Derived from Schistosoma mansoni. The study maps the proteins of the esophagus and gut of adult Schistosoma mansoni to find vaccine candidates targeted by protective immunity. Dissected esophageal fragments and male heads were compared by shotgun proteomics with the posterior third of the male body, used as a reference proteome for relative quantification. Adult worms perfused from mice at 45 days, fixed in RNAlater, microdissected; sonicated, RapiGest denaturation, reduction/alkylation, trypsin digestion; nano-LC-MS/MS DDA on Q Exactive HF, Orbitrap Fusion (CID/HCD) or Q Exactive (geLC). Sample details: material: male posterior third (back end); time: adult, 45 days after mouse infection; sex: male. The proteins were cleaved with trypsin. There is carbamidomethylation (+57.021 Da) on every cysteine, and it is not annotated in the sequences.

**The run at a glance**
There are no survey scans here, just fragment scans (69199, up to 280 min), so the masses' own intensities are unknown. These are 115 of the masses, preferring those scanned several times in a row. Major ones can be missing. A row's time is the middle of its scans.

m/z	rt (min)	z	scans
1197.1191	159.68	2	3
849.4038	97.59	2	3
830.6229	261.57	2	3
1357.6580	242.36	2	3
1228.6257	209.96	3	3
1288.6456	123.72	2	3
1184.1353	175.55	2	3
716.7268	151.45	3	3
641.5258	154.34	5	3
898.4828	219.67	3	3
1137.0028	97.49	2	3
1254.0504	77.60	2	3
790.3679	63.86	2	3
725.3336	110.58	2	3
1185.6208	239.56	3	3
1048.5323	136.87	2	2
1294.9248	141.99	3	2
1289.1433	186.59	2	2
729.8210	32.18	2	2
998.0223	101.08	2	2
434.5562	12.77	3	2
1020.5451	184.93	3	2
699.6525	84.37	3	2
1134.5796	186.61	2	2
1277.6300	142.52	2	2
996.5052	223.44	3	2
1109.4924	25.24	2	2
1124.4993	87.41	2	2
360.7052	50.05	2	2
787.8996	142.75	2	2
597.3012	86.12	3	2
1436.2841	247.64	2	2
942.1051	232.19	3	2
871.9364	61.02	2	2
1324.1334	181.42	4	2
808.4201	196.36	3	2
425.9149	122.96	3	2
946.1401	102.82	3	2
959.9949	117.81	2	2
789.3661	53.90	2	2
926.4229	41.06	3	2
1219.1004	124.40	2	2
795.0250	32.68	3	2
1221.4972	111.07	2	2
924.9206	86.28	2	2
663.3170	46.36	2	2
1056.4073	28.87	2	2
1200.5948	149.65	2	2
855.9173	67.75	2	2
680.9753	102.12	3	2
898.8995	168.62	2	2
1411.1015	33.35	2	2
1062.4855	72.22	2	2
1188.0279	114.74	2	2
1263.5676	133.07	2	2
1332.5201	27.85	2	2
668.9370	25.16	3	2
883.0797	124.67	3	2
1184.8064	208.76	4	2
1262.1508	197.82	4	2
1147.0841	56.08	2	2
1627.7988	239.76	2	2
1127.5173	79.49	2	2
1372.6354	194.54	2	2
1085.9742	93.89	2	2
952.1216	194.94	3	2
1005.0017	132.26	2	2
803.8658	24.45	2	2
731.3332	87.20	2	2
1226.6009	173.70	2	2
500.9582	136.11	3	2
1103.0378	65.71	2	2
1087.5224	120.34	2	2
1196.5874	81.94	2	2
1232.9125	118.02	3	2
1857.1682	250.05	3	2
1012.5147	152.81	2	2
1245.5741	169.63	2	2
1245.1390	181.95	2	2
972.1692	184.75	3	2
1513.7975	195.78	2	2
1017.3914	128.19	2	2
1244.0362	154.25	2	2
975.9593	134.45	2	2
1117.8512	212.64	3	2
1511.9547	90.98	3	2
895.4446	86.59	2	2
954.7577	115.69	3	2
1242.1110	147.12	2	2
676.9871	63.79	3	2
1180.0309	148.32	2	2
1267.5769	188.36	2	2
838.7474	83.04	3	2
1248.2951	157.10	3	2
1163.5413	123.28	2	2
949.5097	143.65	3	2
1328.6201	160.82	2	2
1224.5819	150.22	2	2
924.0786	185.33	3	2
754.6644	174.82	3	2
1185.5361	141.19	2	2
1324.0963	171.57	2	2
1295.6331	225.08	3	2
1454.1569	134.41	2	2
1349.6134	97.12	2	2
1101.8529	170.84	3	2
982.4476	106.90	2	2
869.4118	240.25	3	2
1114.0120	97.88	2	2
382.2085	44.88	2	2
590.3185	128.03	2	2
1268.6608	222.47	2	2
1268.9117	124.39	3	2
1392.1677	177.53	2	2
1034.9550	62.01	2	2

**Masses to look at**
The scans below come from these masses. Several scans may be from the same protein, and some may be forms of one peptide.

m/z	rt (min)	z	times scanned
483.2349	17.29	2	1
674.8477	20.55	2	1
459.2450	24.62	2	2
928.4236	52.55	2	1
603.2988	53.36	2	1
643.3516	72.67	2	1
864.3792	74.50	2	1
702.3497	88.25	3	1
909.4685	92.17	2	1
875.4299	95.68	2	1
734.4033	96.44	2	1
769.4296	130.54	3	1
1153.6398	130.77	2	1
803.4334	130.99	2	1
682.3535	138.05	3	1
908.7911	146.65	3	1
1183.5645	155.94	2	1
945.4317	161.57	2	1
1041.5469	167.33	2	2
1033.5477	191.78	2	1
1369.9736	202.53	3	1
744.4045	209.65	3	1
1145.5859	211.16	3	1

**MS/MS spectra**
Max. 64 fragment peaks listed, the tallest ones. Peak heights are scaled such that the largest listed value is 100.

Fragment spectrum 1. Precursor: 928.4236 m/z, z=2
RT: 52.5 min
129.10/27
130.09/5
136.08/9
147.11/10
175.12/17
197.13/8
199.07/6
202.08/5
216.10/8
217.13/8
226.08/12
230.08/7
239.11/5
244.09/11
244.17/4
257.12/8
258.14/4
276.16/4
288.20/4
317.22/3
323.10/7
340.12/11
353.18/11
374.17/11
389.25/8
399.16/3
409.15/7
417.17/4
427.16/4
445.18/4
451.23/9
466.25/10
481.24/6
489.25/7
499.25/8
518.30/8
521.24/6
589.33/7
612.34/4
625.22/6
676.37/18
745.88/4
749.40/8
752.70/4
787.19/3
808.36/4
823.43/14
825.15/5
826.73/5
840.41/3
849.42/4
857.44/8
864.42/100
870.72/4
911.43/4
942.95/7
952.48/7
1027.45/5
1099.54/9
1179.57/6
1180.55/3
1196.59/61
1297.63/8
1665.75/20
What each peak is: y(1) = 147.11, y(3) = 389.25, y(4) = 518.30, y(5) = 589.33, y(6) = 676.37, y(7) = 823.43, y(8) = 952.48, y(9) = 1099.54, y(10) = 1196.59, y(11) = 1297.63, b(2) = 244.09, b(4) = 445.18, y(1)-H2O = 129.10, y(1)-NH3 = 130.09, y(10)-NH3 = 1179.57, b(2)-H2O = 226.08, b(3)-H2O = 340.12, b(4)-H2O = 427.16, a(2) = 216.10, a(4) = 417.17, int(PFE) = 374.17, int(PFEF) = 521.24
Ranking:
- ENNSNTPFEFSAENKK: very strong
Source protein: Putative nadh-ubiquinone oxidoreductase 24 kD subunit (G4VK53)

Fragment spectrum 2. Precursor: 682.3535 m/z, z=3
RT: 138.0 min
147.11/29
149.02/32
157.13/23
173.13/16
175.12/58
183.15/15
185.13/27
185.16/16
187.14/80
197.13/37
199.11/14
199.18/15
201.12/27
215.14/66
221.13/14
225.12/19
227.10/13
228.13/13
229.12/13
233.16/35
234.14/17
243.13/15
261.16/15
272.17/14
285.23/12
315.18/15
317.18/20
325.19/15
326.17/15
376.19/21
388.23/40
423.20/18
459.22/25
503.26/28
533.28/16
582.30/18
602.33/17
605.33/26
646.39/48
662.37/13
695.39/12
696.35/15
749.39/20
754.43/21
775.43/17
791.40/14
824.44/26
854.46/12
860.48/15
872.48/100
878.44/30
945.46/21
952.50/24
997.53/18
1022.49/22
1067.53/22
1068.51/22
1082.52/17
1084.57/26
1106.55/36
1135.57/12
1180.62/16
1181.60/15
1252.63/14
What each peak is: y(1) = 175.12, y(4) = 388.23, y(5) = 503.26, y(6) = 602.33, y(7) = 749.39, y(10) = 1022.49, y(11) = 1135.57, b(2) = 215.14, b(2)-H2O = 197.13, a(2) = 187.14, int(PGLHQ) = 533.28, int(PGLHQY) = 696.35
Ranking:
- TLPGLHQYLGTDFVDVGGR: strong
Source protein: CULT domain-containing protein (G4VA58)

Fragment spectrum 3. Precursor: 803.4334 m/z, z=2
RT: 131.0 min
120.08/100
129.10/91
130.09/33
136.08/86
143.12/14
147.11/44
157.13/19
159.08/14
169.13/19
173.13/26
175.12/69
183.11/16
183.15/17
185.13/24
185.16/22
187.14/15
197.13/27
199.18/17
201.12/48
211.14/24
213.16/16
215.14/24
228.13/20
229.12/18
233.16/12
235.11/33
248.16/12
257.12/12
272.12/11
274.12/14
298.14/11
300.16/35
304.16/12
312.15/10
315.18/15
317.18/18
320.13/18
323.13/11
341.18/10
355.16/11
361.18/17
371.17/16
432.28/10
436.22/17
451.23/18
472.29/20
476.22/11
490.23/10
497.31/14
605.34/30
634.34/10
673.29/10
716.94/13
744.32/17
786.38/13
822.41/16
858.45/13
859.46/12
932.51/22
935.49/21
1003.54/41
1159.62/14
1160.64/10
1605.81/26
What each peak is: y(1) = 147.11, y(4) = 432.28, y(6) = 634.34, y(9) = 932.51, y(10) = 1003.54, b(2) = 185.13, b(3) = 300.16, y(1)-H2O = 129.10, y(1)-NH3 = 130.09, y(2)-NH3 = 201.12, a(2) = 157.13, int(GVA) = 228.13, int(AGQ) = 257.12, int(FGV) = 304.16, int(DFG) = 320.13, imm. F = 120.08
Ranking:
- LADFGVAGQLSDTLAK: strong
Source protein: Serine/threonine-protein kinase cst-1 (A0A5K4FAW4)

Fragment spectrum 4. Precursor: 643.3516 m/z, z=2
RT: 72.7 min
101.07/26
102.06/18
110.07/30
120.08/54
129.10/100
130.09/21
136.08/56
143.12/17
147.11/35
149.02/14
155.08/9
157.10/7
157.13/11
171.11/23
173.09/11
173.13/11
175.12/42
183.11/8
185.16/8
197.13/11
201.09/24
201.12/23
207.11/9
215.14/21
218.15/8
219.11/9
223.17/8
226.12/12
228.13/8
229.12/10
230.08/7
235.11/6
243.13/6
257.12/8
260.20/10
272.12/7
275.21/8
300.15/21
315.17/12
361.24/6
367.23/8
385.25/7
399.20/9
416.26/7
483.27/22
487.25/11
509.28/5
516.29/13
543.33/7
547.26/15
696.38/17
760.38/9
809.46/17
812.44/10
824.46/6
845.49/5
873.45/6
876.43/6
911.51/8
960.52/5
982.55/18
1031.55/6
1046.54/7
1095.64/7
What each peak is: y(1) = 175.12, y(4) = 547.26, y(6) = 760.38, y(7) = 873.45, b(2) = 171.11, b(3) = 300.15, y(4)-CH4SO = 483.27, y(6)-CH4SO = 696.38, y(7)-CH4SO = 809.46, a(2) = 143.12, imm. Q = 101.07, imm. E = 102.06
Ranking:
- VAEILNVPQM(ox)R: strong
Source protein: Putative nadh-ubiquinone oxidoreductase 24 kD subunit (G4VK53)

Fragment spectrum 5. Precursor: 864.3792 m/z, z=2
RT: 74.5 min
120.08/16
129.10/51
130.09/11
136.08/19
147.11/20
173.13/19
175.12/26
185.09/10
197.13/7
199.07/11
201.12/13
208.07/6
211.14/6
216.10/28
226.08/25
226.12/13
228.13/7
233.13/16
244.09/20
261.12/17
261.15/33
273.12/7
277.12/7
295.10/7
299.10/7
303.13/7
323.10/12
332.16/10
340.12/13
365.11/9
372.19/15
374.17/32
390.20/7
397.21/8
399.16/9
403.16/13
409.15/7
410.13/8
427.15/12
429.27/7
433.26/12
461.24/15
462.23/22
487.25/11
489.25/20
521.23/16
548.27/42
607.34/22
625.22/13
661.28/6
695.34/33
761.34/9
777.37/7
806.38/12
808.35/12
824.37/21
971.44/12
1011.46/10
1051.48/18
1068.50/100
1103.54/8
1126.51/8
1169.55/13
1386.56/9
Relative to scan 1, the neutral mass is about 128.09 Da lighter. Shared peaks include scan 1's b(2) and y(1). Shifted by that mass: that scan's y(3) to 261.15 (y(2) here), y(4) to 390.20 (y(3) here), y(5) to 461.24 (y(4) here), y(6) to 548.27 (y(5) here), y(7) to 695.34 (y(6) here).
What each peak is: y(1) = 147.11, y(2) = 261.15, y(3) = 390.20, y(4) = 461.24, y(5) = 548.27, y(6) = 695.34, y(8) = 971.44, y(9) = 1068.50, y(10) = 1169.55, b(2) = 244.09, y(1)-H2O = 129.10, y(1)-NH3 = 130.09, y(3)-H2O = 372.19, y(9)-NH3 = 1051.48, b(2)-H2O = 226.08, b(3)-H2O = 340.12, b(4)-H2O = 427.15, a(2) = 216.10, int(FE) = 277.12, int(SNT) = 303.13, int(PFE) = 374.17, imm. F = 120.08
Ranking:
- ENNSNTPFEFSAENK: very strong
Source protein: Putative nadh-ubiquinone oxidoreductase 24 kD subunit (G4VK53)

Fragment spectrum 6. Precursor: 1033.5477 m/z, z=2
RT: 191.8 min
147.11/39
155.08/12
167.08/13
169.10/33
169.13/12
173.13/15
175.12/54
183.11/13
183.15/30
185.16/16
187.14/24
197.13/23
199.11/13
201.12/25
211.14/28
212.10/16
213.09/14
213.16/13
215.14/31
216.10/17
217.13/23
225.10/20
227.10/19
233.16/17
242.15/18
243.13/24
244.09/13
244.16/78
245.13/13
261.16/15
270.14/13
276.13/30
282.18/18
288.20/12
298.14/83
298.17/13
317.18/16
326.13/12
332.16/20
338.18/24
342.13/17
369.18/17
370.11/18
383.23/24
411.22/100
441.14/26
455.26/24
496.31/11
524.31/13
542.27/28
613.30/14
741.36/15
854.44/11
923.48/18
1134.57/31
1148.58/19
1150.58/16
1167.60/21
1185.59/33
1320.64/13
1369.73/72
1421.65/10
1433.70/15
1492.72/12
What each peak is: y(1) = 147.11, y(2) = 244.16, b(2) = 211.14, b(3) = 282.18, b(4) = 411.22, b(5) = 524.31, b(8) = 854.44, b(11)-H2O = 1185.59, a(2) = 183.15, a(4) = 383.23, a(5) = 496.31, int(PAE) = 298.14, int(PAELM) = 542.27, int(PAELMA) = 613.30
Ranking:
- LPAELMAQFTTLEYTIPK: strong
Source protein: Protein transport protein SEC23 (A0A3Q0KJQ2)

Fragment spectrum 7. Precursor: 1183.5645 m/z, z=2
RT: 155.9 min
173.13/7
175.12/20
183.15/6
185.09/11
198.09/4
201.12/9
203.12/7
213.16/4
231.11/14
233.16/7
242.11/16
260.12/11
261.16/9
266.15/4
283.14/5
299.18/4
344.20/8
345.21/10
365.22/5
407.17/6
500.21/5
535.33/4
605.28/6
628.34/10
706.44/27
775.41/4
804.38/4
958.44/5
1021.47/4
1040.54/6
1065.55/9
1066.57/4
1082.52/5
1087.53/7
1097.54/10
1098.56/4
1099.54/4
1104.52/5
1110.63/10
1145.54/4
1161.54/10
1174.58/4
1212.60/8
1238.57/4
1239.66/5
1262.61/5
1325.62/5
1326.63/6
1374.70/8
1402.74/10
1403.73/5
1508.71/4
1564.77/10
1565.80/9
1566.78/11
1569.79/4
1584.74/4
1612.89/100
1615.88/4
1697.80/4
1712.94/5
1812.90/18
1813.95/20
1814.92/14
What each peak is: y(5) = 605.28, y(10) = 1104.52, y(11) = 1161.54, b(2) = 231.11, b(3) = 344.20, a(2) = 203.12
Ranking:
- VMLFLGGPCTQGP(ox)GMVVDDDLK selected as M+1: weak
- VMLFLGGPCTQGPGM(ox)VVDDDLK selected as M+1: very weak
Too few site-determining ions to place the modification firmly.
Source protein: Protein transport protein SEC23 (A0A3Q0KJQ2), if the peptide is right

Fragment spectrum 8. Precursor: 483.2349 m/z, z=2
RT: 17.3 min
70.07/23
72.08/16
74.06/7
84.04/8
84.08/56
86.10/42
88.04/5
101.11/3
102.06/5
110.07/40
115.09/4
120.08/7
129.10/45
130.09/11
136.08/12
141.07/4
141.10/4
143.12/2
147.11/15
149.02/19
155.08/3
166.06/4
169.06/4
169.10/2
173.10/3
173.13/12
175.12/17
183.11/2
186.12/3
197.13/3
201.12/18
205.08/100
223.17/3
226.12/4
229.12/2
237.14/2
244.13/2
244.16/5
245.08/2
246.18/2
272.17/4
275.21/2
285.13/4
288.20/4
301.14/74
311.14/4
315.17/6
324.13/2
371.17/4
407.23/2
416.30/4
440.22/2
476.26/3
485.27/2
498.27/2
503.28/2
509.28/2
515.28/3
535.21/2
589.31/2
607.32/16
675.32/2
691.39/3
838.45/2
What each peak is: y(1) = 175.12, y(5) = 607.32, b(2) = 244.13, y(5)-H2O = 589.31, b(2)-H2O = 226.12, a(1) = 101.11, imm. P = 70.07, imm. T = 74.06, imm. K-NH3 = 84.08, imm. D = 88.04, imm. F = 120.08
Ranking:
- KDDPTSFR: strong
Source protein: Protein transport protein SEC23 (A0A3Q0KJQ2)

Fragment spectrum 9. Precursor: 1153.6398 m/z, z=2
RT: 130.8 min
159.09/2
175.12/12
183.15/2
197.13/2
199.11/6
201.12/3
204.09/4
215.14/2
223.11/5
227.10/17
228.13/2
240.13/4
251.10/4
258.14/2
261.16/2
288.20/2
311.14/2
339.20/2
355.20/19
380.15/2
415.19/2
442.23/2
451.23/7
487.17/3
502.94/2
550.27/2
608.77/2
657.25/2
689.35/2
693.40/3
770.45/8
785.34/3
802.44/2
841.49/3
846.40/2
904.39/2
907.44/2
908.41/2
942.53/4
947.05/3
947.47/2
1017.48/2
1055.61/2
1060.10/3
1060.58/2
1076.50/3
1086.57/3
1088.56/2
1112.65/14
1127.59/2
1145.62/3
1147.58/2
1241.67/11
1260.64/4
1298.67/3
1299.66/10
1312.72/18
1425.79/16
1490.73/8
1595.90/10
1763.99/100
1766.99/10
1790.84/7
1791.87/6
What each peak is: y(1) = 175.12, y(2) = 288.20, y(7) = 770.45, y(8) = 841.49, y(9) = 942.53, y(10) = 1055.61, y(11) = 1112.65, y(12) = 1241.67, y(13) = 1312.72, y(14) = 1425.79, y(16) = 1595.90, y(18) = 1763.99, b(4) = 415.19, a(3) = 258.14, int(LT-H2O) = 197.13, int(PE-CO) = 199.11, int(LT) = 215.14, int(PE) = 227.10, int(PAGL) = 339.20, int(PEK) = 355.20
Ranking:
- TSPEKPAGLLAEGLTAPNSALLR: very strong
Source protein: Deoxyhypusine hydroxylase (dohh, G4VSX8)

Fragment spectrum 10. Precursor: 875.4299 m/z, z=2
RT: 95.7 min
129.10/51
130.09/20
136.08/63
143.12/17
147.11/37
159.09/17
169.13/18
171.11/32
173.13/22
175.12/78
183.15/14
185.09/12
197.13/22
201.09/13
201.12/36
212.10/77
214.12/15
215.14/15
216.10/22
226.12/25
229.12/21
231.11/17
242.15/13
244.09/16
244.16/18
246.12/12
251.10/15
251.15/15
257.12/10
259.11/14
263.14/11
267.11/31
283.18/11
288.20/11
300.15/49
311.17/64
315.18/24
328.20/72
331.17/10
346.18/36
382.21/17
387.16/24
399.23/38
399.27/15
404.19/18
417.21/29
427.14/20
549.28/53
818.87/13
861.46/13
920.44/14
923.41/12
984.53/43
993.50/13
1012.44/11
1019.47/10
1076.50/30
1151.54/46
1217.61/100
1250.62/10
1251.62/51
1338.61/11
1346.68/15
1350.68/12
What each peak is: y(1) = 175.12, y(4) = 549.28, y(7) = 861.46, y(10) = 1217.61, b(3) = 404.19, b(2)-NH3 = 259.11, b(3)-NH3 = 387.16, imm. Y = 136.08
Ranking:
- QFQQPQMAQLPYNR selected as M+1: moderate
Source protein: Protein transport protein SEC23 (A0A3Q0KJQ2), if the peptide is right

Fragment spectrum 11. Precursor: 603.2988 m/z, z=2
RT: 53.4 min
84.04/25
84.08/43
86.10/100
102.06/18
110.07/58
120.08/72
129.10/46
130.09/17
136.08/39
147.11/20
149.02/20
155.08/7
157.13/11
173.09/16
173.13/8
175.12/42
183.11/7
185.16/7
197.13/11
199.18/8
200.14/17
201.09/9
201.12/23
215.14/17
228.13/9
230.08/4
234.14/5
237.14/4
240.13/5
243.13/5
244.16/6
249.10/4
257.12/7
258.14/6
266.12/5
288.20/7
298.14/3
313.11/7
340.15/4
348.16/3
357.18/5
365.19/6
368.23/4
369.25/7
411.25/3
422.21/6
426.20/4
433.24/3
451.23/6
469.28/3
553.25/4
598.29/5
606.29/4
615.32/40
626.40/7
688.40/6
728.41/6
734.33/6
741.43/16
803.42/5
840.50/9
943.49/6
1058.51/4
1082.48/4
What each peak is: y(1) = 175.12, y(2) = 288.20, y(6) = 688.40, y(7) = 803.42, b(2) = 201.09, a(2) = 173.09, imm. E-H2O = 84.04, imm. L/I = 86.10, imm. E = 102.06
Ranking:
- AETTDSVDVLR: strong
Source protein: Protein transport protein SEC23 (A0A3Q0KJQ2)

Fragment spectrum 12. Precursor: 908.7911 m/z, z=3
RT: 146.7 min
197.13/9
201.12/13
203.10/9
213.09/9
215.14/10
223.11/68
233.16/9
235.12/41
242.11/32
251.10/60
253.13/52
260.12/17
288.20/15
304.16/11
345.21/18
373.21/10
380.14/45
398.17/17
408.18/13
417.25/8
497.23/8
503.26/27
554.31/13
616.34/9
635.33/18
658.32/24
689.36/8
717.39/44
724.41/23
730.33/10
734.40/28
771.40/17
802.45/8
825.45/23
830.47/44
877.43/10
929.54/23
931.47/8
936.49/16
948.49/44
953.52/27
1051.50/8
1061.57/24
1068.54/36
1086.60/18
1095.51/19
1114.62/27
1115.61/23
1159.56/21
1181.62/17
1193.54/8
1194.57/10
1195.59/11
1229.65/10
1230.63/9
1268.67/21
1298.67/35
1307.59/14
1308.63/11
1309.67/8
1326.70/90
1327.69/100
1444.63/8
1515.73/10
What each peak is: y(2) = 288.20, y(3) = 417.25, y(4) = 554.31, y(6) = 724.41, y(7) = 825.45, y(8) = 953.52, y(9) = 1068.54, y(10) = 1181.62, y(11) = 1268.67, y(13) = 1515.73, b(6) = 635.33, b(7) = 734.40, b(9) = 948.49, b(10) = 1061.57, y(8)-NH3 = 936.49, b(3)-H2O = 253.13, b(9)-NH3 = 931.47
Ranking:
- AAQNLHVVDIFSCSLDQTGLHELR selected as M+1: very strong
Source protein: Protein transport protein SEC23 (A0A3Q0KJQ2)

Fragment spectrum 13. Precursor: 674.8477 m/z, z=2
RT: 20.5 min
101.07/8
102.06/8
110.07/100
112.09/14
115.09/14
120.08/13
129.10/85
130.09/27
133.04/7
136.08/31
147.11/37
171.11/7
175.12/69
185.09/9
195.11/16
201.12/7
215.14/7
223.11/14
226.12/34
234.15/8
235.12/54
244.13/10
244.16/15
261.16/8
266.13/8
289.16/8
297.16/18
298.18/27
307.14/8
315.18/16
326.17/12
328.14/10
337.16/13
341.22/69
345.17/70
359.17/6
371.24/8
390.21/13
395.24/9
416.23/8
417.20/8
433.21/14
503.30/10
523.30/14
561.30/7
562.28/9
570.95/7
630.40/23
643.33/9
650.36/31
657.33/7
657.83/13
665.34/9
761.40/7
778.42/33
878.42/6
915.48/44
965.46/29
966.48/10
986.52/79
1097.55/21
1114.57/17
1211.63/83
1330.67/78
What each peak is: y(1) = 175.12, y(3) = 289.16, y(4) = 390.21, y(5) = 503.30, y(6) = 650.36, y(7) = 778.42, y(8) = 915.48, y(9) = 986.52, y(10) = 1114.57, y(11) = 1211.63, b(2) = 235.12, y(7)-NH3 = 761.40, y(10)-NH3 = 1097.55, b(3)-H2O = 345.17, int(IT) = 215.14, int(PQ) = 226.12, int(FI) = 261.16, int(HQ) = 266.13, int(PQA) = 297.16, int(QAH) = 337.16, imm. Q = 101.07, imm. H = 110.07, imm. R-NH3 = 112.09, imm. F = 120.08
Ranking:
- HPQAHQFITGGR: very strong
Source protein: Putative WD-repeat protein (A0A3Q0KRN3)

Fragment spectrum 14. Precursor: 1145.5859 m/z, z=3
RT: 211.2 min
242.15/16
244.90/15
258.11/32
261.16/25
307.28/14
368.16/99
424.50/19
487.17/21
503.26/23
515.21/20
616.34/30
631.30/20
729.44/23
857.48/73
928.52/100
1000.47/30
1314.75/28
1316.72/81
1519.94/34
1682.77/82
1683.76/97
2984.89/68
What each peak is: no assignments
Ranking: unassigned

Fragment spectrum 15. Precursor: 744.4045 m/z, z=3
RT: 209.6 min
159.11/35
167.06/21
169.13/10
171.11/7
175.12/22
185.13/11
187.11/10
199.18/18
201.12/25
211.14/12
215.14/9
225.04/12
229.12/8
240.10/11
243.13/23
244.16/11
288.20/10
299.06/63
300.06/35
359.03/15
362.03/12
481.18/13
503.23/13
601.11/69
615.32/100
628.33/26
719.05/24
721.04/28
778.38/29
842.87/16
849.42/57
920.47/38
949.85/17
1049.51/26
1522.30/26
What each peak is: y(1) = 175.12, y(6) = 615.32, y(7) = 778.38, y(8) = 849.42, y(9) = 920.47, y(10) = 1049.51, b(2) = 187.11, a(2) = 159.11
Ranking:
- SVGTALSIAVGLLEAAYPNTGAR: strong
Source protein: Protein transport protein SEC23 (A0A3Q0KJQ2)

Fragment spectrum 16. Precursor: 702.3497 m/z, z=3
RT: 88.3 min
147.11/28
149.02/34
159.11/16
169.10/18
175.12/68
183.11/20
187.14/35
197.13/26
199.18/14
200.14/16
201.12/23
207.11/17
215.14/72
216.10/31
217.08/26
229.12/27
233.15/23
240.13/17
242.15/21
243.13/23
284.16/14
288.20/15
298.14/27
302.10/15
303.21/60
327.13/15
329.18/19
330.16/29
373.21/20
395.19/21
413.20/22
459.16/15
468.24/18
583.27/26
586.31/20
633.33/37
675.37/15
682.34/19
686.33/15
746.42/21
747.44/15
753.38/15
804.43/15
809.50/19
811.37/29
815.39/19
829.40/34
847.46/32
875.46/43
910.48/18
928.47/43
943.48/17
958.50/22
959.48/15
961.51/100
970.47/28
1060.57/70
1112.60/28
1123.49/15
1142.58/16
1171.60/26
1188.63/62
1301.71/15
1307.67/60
What each peak is: y(1) = 175.12, y(2) = 303.21, y(6) = 675.37, y(7) = 804.43, y(8) = 875.46, b(9) = 970.47, y(9)-CH4SO = 958.50
Ranking:
- NHTGIFTQAIM(ox)AETEAAKR: strong
Source protein: Syntaxin, putative (G4LVG4)

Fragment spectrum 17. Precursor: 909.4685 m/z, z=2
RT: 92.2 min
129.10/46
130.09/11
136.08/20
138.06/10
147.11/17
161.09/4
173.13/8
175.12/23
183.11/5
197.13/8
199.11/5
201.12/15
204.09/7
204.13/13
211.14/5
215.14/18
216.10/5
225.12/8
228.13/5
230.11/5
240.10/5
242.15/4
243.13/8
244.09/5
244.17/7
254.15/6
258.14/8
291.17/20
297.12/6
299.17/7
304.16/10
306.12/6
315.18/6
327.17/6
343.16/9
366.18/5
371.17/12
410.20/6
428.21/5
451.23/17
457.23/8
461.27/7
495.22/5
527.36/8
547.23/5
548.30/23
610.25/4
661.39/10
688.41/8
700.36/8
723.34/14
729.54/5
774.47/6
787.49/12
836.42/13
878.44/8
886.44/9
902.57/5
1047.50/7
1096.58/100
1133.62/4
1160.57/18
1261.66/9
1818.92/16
What each peak is: y(1) = 147.11, y(2) = 204.13, y(3) = 291.17, y(5) = 461.27, y(6) = 548.30, y(7) = 661.39, y(8) = 774.47, y(9) = 902.57, y(12) = 1261.66, b(2) = 243.13, b(4) = 428.21, y(1)-H2O = 129.10, y(1)-NH3 = 130.09, b(2)-H2O = 225.12, b(4)-H2O = 410.20, a(2) = 215.14, int(LSG) = 258.14, int(LGQ) = 299.17
Ranking:
- ELGQQEDDKLLSGLSGK selected as M+1: very strong
Source protein: Syntaxin, putative (G4LVG4)

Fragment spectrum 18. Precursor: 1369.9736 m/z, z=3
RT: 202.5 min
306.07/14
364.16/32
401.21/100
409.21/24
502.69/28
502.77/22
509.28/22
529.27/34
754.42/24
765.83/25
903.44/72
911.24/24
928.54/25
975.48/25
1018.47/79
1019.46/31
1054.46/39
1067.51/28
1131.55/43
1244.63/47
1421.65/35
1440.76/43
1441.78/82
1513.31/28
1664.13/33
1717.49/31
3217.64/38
What each peak is: no assignments
Ranking: no peptide assigned

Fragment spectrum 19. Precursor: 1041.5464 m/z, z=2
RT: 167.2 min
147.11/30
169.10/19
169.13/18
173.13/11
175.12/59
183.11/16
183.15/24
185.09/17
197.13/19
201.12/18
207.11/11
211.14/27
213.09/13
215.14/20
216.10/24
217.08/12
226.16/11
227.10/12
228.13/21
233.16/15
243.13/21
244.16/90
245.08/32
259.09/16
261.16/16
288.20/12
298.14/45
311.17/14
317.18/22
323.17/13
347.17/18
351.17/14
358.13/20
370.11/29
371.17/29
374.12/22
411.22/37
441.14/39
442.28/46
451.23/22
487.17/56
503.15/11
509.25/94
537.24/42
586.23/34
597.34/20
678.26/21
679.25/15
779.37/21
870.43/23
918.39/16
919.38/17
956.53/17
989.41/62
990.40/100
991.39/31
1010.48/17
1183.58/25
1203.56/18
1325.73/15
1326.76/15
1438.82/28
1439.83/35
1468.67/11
Against scan 6, the neutral mass is about 16.00 Da heavier. Recurring here: that scan's b(2), b(4), y(1) and y(2). Shifted by that mass: scan 6's b(8) to 870.43.
What each peak is: y(1) = 147.11, y(2) = 244.16, b(2) = 211.14, b(4) = 411.22, b(8) = 870.43, y(2)-H2O = 226.16, a(2) = 183.15
Ranking:
- LPAELM(ox)AQFTTLEYTIPK: strong
Source protein: Protein transport protein SEC23 (A0A3Q0KJQ2)

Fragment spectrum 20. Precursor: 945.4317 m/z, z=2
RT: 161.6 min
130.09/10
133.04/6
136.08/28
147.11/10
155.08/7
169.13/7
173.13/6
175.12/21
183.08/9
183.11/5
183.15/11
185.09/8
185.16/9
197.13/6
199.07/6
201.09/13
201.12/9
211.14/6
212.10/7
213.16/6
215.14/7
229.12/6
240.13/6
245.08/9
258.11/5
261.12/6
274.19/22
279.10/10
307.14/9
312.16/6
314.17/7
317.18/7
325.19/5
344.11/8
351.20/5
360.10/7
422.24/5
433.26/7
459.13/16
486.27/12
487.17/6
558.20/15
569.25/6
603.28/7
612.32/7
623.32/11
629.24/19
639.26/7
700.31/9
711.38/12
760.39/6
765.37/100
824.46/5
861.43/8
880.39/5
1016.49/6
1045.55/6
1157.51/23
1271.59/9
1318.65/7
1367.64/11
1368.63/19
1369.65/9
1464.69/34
What each peak is: y(1) = 175.12, y(4) = 569.25, y(6) = 765.37, y(7) = 880.39, y(9) = 1157.51, y(11) = 1367.64, y(12) = 1464.69, b(2) = 279.10, int(DPV) = 312.16, int(PIN) = 325.19, int(PPIN) = 422.24, int(PINYD) = 603.28, imm. C(cam) = 133.04, imm. Y = 136.08
Ranking:
- YDFPPINYDPVFCSR: very strong
Source protein: Protein transport protein SEC23 (A0A3Q0KJQ2)

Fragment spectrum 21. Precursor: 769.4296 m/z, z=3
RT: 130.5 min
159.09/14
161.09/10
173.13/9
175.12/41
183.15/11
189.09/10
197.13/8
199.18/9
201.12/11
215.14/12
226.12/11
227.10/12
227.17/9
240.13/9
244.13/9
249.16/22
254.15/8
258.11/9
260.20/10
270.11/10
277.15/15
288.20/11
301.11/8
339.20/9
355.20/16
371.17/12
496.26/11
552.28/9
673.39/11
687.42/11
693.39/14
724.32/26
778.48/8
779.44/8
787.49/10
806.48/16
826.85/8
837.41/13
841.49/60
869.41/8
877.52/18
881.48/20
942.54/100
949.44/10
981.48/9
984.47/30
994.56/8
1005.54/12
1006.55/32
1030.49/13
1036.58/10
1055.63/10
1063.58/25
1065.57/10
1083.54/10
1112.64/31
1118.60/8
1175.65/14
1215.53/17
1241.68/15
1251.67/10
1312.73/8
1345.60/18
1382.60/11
The same neutral mass as scan 9, in a different charge state and at about the same time. The peaks in common include that scan's y(1), y(2), y(8), y(9), y(10), y(11), y(12) and y(13).
What each peak is: y(1) = 175.12, y(2) = 288.20, y(6) = 673.39, y(8) = 841.49, y(9) = 942.54, y(10) = 1055.63, y(11) = 1112.64, y(12) = 1241.68, y(13) = 1312.73, b(2) = 189.09, b(9) = 881.48, b(10) = 994.56, b(11) = 1065.57, b(13) = 1251.67, a(2) = 161.09, int(PAG) = 226.12, int(AEG) = 258.11, int(PAGL) = 339.20, int(PEK) = 355.20
Ranking:
- TSPEKPAGLLAEGLTAPNSALLR: very strong
Source protein: Deoxyhypusine hydroxylase (dohh, G4VSX8)

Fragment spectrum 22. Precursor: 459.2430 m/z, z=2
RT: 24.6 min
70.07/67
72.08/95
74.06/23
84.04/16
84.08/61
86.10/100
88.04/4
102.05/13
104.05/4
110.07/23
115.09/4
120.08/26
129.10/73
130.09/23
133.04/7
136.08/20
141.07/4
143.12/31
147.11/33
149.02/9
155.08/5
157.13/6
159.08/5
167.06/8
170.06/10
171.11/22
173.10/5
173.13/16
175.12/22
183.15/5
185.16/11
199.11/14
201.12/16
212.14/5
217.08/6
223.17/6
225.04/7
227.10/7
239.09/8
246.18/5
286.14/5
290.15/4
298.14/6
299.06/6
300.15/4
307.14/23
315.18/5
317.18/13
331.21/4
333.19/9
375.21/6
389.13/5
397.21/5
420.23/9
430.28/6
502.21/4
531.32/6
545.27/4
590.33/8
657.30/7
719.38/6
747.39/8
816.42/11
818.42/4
What each peak is: y(1) = 147.11, y(2) = 307.14, y(3) = 420.23, y(5) = 590.33, y(6) = 719.38, b(2) = 199.11, y(1)-H2O = 129.10, y(1)-NH3 = 130.09, a(1) = 74.06, a(2) = 171.11, a(3) = 300.15, int(PE) = 227.10, int(PEA) = 298.14, int(PEAV) = 397.21, imm. P = 70.07, imm. V = 72.08, imm. E-H2O = 84.04, imm. K-NH3 = 84.08, imm. L/I = 86.10, imm. E = 102.05, imm. C(cam) = 133.04
Ranking:
- TPEAVICK: very strong
Source protein: 5'-deoxynucleotidase HDDC2 (A0A5K4EZX9)

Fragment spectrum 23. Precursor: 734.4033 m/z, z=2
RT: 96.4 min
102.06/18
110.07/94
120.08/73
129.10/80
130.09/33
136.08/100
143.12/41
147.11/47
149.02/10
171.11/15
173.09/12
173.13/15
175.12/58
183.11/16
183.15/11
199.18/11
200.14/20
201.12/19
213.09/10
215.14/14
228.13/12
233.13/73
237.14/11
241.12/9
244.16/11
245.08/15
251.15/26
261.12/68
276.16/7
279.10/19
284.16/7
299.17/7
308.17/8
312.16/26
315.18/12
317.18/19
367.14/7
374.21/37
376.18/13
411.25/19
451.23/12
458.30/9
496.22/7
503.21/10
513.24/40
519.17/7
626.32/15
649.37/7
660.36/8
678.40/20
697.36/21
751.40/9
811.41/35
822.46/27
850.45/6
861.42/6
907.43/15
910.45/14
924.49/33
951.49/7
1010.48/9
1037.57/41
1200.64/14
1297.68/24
What each peak is: y(1) = 147.11, y(3) = 376.18, y(4) = 513.24, y(5) = 626.32, y(6) = 697.36, y(7) = 811.41, y(8) = 924.49, y(9) = 1037.57, y(10) = 1200.64, y(11) = 1297.68, b(2) = 171.11, y(1)-H2O = 129.10, y(1)-NH3 = 130.09, y(4)-NH3 = 496.22, a(2) = 143.12, int(LNA) = 299.17, int(HND) = 367.14, int(PYL) = 374.21, imm. H = 110.07, imm. Y = 136.08
Ranking:
- AVPYLLNALHNDK: very strong
Source protein: Deoxyhypusine hydroxylase (dohh, G4VSX8)

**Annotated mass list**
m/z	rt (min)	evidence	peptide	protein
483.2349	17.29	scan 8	KDDPTSFR	Protein transport protein SEC23 (A0A3Q0KJQ2)
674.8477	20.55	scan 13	HPQAHQFITGGR	Putative WD-repeat protein (A0A3Q0KRN3)
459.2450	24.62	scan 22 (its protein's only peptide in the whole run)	TPEAVICK	5'-deoxynucleotidase HDDC2 (A0A5K4EZX9) (rests on one peptide)
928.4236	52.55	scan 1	ENNSNTPFEFSAENKK	Putative nadh-ubiquinone oxidoreductase 24 kD subunit (G4VK53)
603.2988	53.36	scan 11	AETTDSVDVLR	Protein transport protein SEC23 (A0A3Q0KJQ2)
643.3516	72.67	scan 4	VAEILNVPQM(ox)R	Putative nadh-ubiquinone oxidoreductase 24 kD subunit (G4VK53)
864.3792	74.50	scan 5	ENNSNTPFEFSAENK	Putative nadh-ubiquinone oxidoreductase 24 kD subunit (G4VK53)
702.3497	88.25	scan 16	NHTGIFTQAIM(ox)AETEAAKR	Syntaxin, putative (G4LVG4)
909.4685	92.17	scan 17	ELGQQEDDKLLSGLSGK selected as M+1	Syntaxin, putative (G4LVG4)
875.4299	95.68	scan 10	QFQQPQMAQLPYNR selected as M+1 (uncertain)	Protein transport protein SEC23 (A0A3Q0KJQ2), if the peptide is right
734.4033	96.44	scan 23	AVPYLLNALHNDK	dohh
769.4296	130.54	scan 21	TSPEKPAGLLAEGLTAPNSALLR	dohh
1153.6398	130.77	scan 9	TSPEKPAGLLAEGLTAPNSALLR	dohh
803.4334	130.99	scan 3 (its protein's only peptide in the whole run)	LADFGVAGQLSDTLAK	Serine/threonine-protein kinase cst-1 (A0A5K4FAW4) (rests on one peptide)
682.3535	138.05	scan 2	TLPGLHQYLGTDFVDVGGR	CULT domain-containing protein (G4VA58)
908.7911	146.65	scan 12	AAQNLHVVDIFSCSLDQTGLHELR selected as M+1	Protein transport protein SEC23 (A0A3Q0KJQ2)
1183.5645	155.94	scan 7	VMLFLGGPCTQGP(ox)GMVVDDDLK selected as M+1 (only a guess)	Protein transport protein SEC23 (A0A3Q0KJQ2), if the peptide is right
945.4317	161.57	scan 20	YDFPPINYDPVFCSR	Protein transport protein SEC23 (A0A3Q0KJQ2)
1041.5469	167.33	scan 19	LPAELM(ox)AQFTTLEYTIPK	Protein transport protein SEC23 (A0A3Q0KJQ2)
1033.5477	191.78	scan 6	LPAELMAQFTTLEYTIPK	Protein transport protein SEC23 (A0A3Q0KJQ2)
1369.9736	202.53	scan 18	unlabelled	-
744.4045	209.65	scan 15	SVGTALSIAVGLLEAAYPNTGAR	Protein transport protein SEC23 (A0A3Q0KJQ2)
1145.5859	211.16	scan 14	unlabelled	-

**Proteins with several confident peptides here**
- Scans 1, 4 and 5: 3 peptides of Putative nadh-ubiquinone oxidoreductase 24 kD subunit (G4VK53). These scans cover residues 40-55 and 95-105 of its 248 residues.
- Scans 6, 8, 11, 12, 15, 19 and 20: 6 peptides of Protein transport protein SEC23 (A0A3Q0KJQ2). These scans cover residues 49-63, 104-121, 285-307, 360-383, 562-572 and 590-597 of its 797 residues. Scans 7 and 10 may belong here too.
- Scans 9, 21 and 23: 2 peptides of Deoxyhypusine hydroxylase (dohh, G4VSX8). These scans cover residues 81-93 and 225-247 of its 358 residues.
- Scans 16 and 17: 2 peptides of Syntaxin, putative (G4LVG4). These scans cover residues 98-114 and 174-192 of its 293 residues.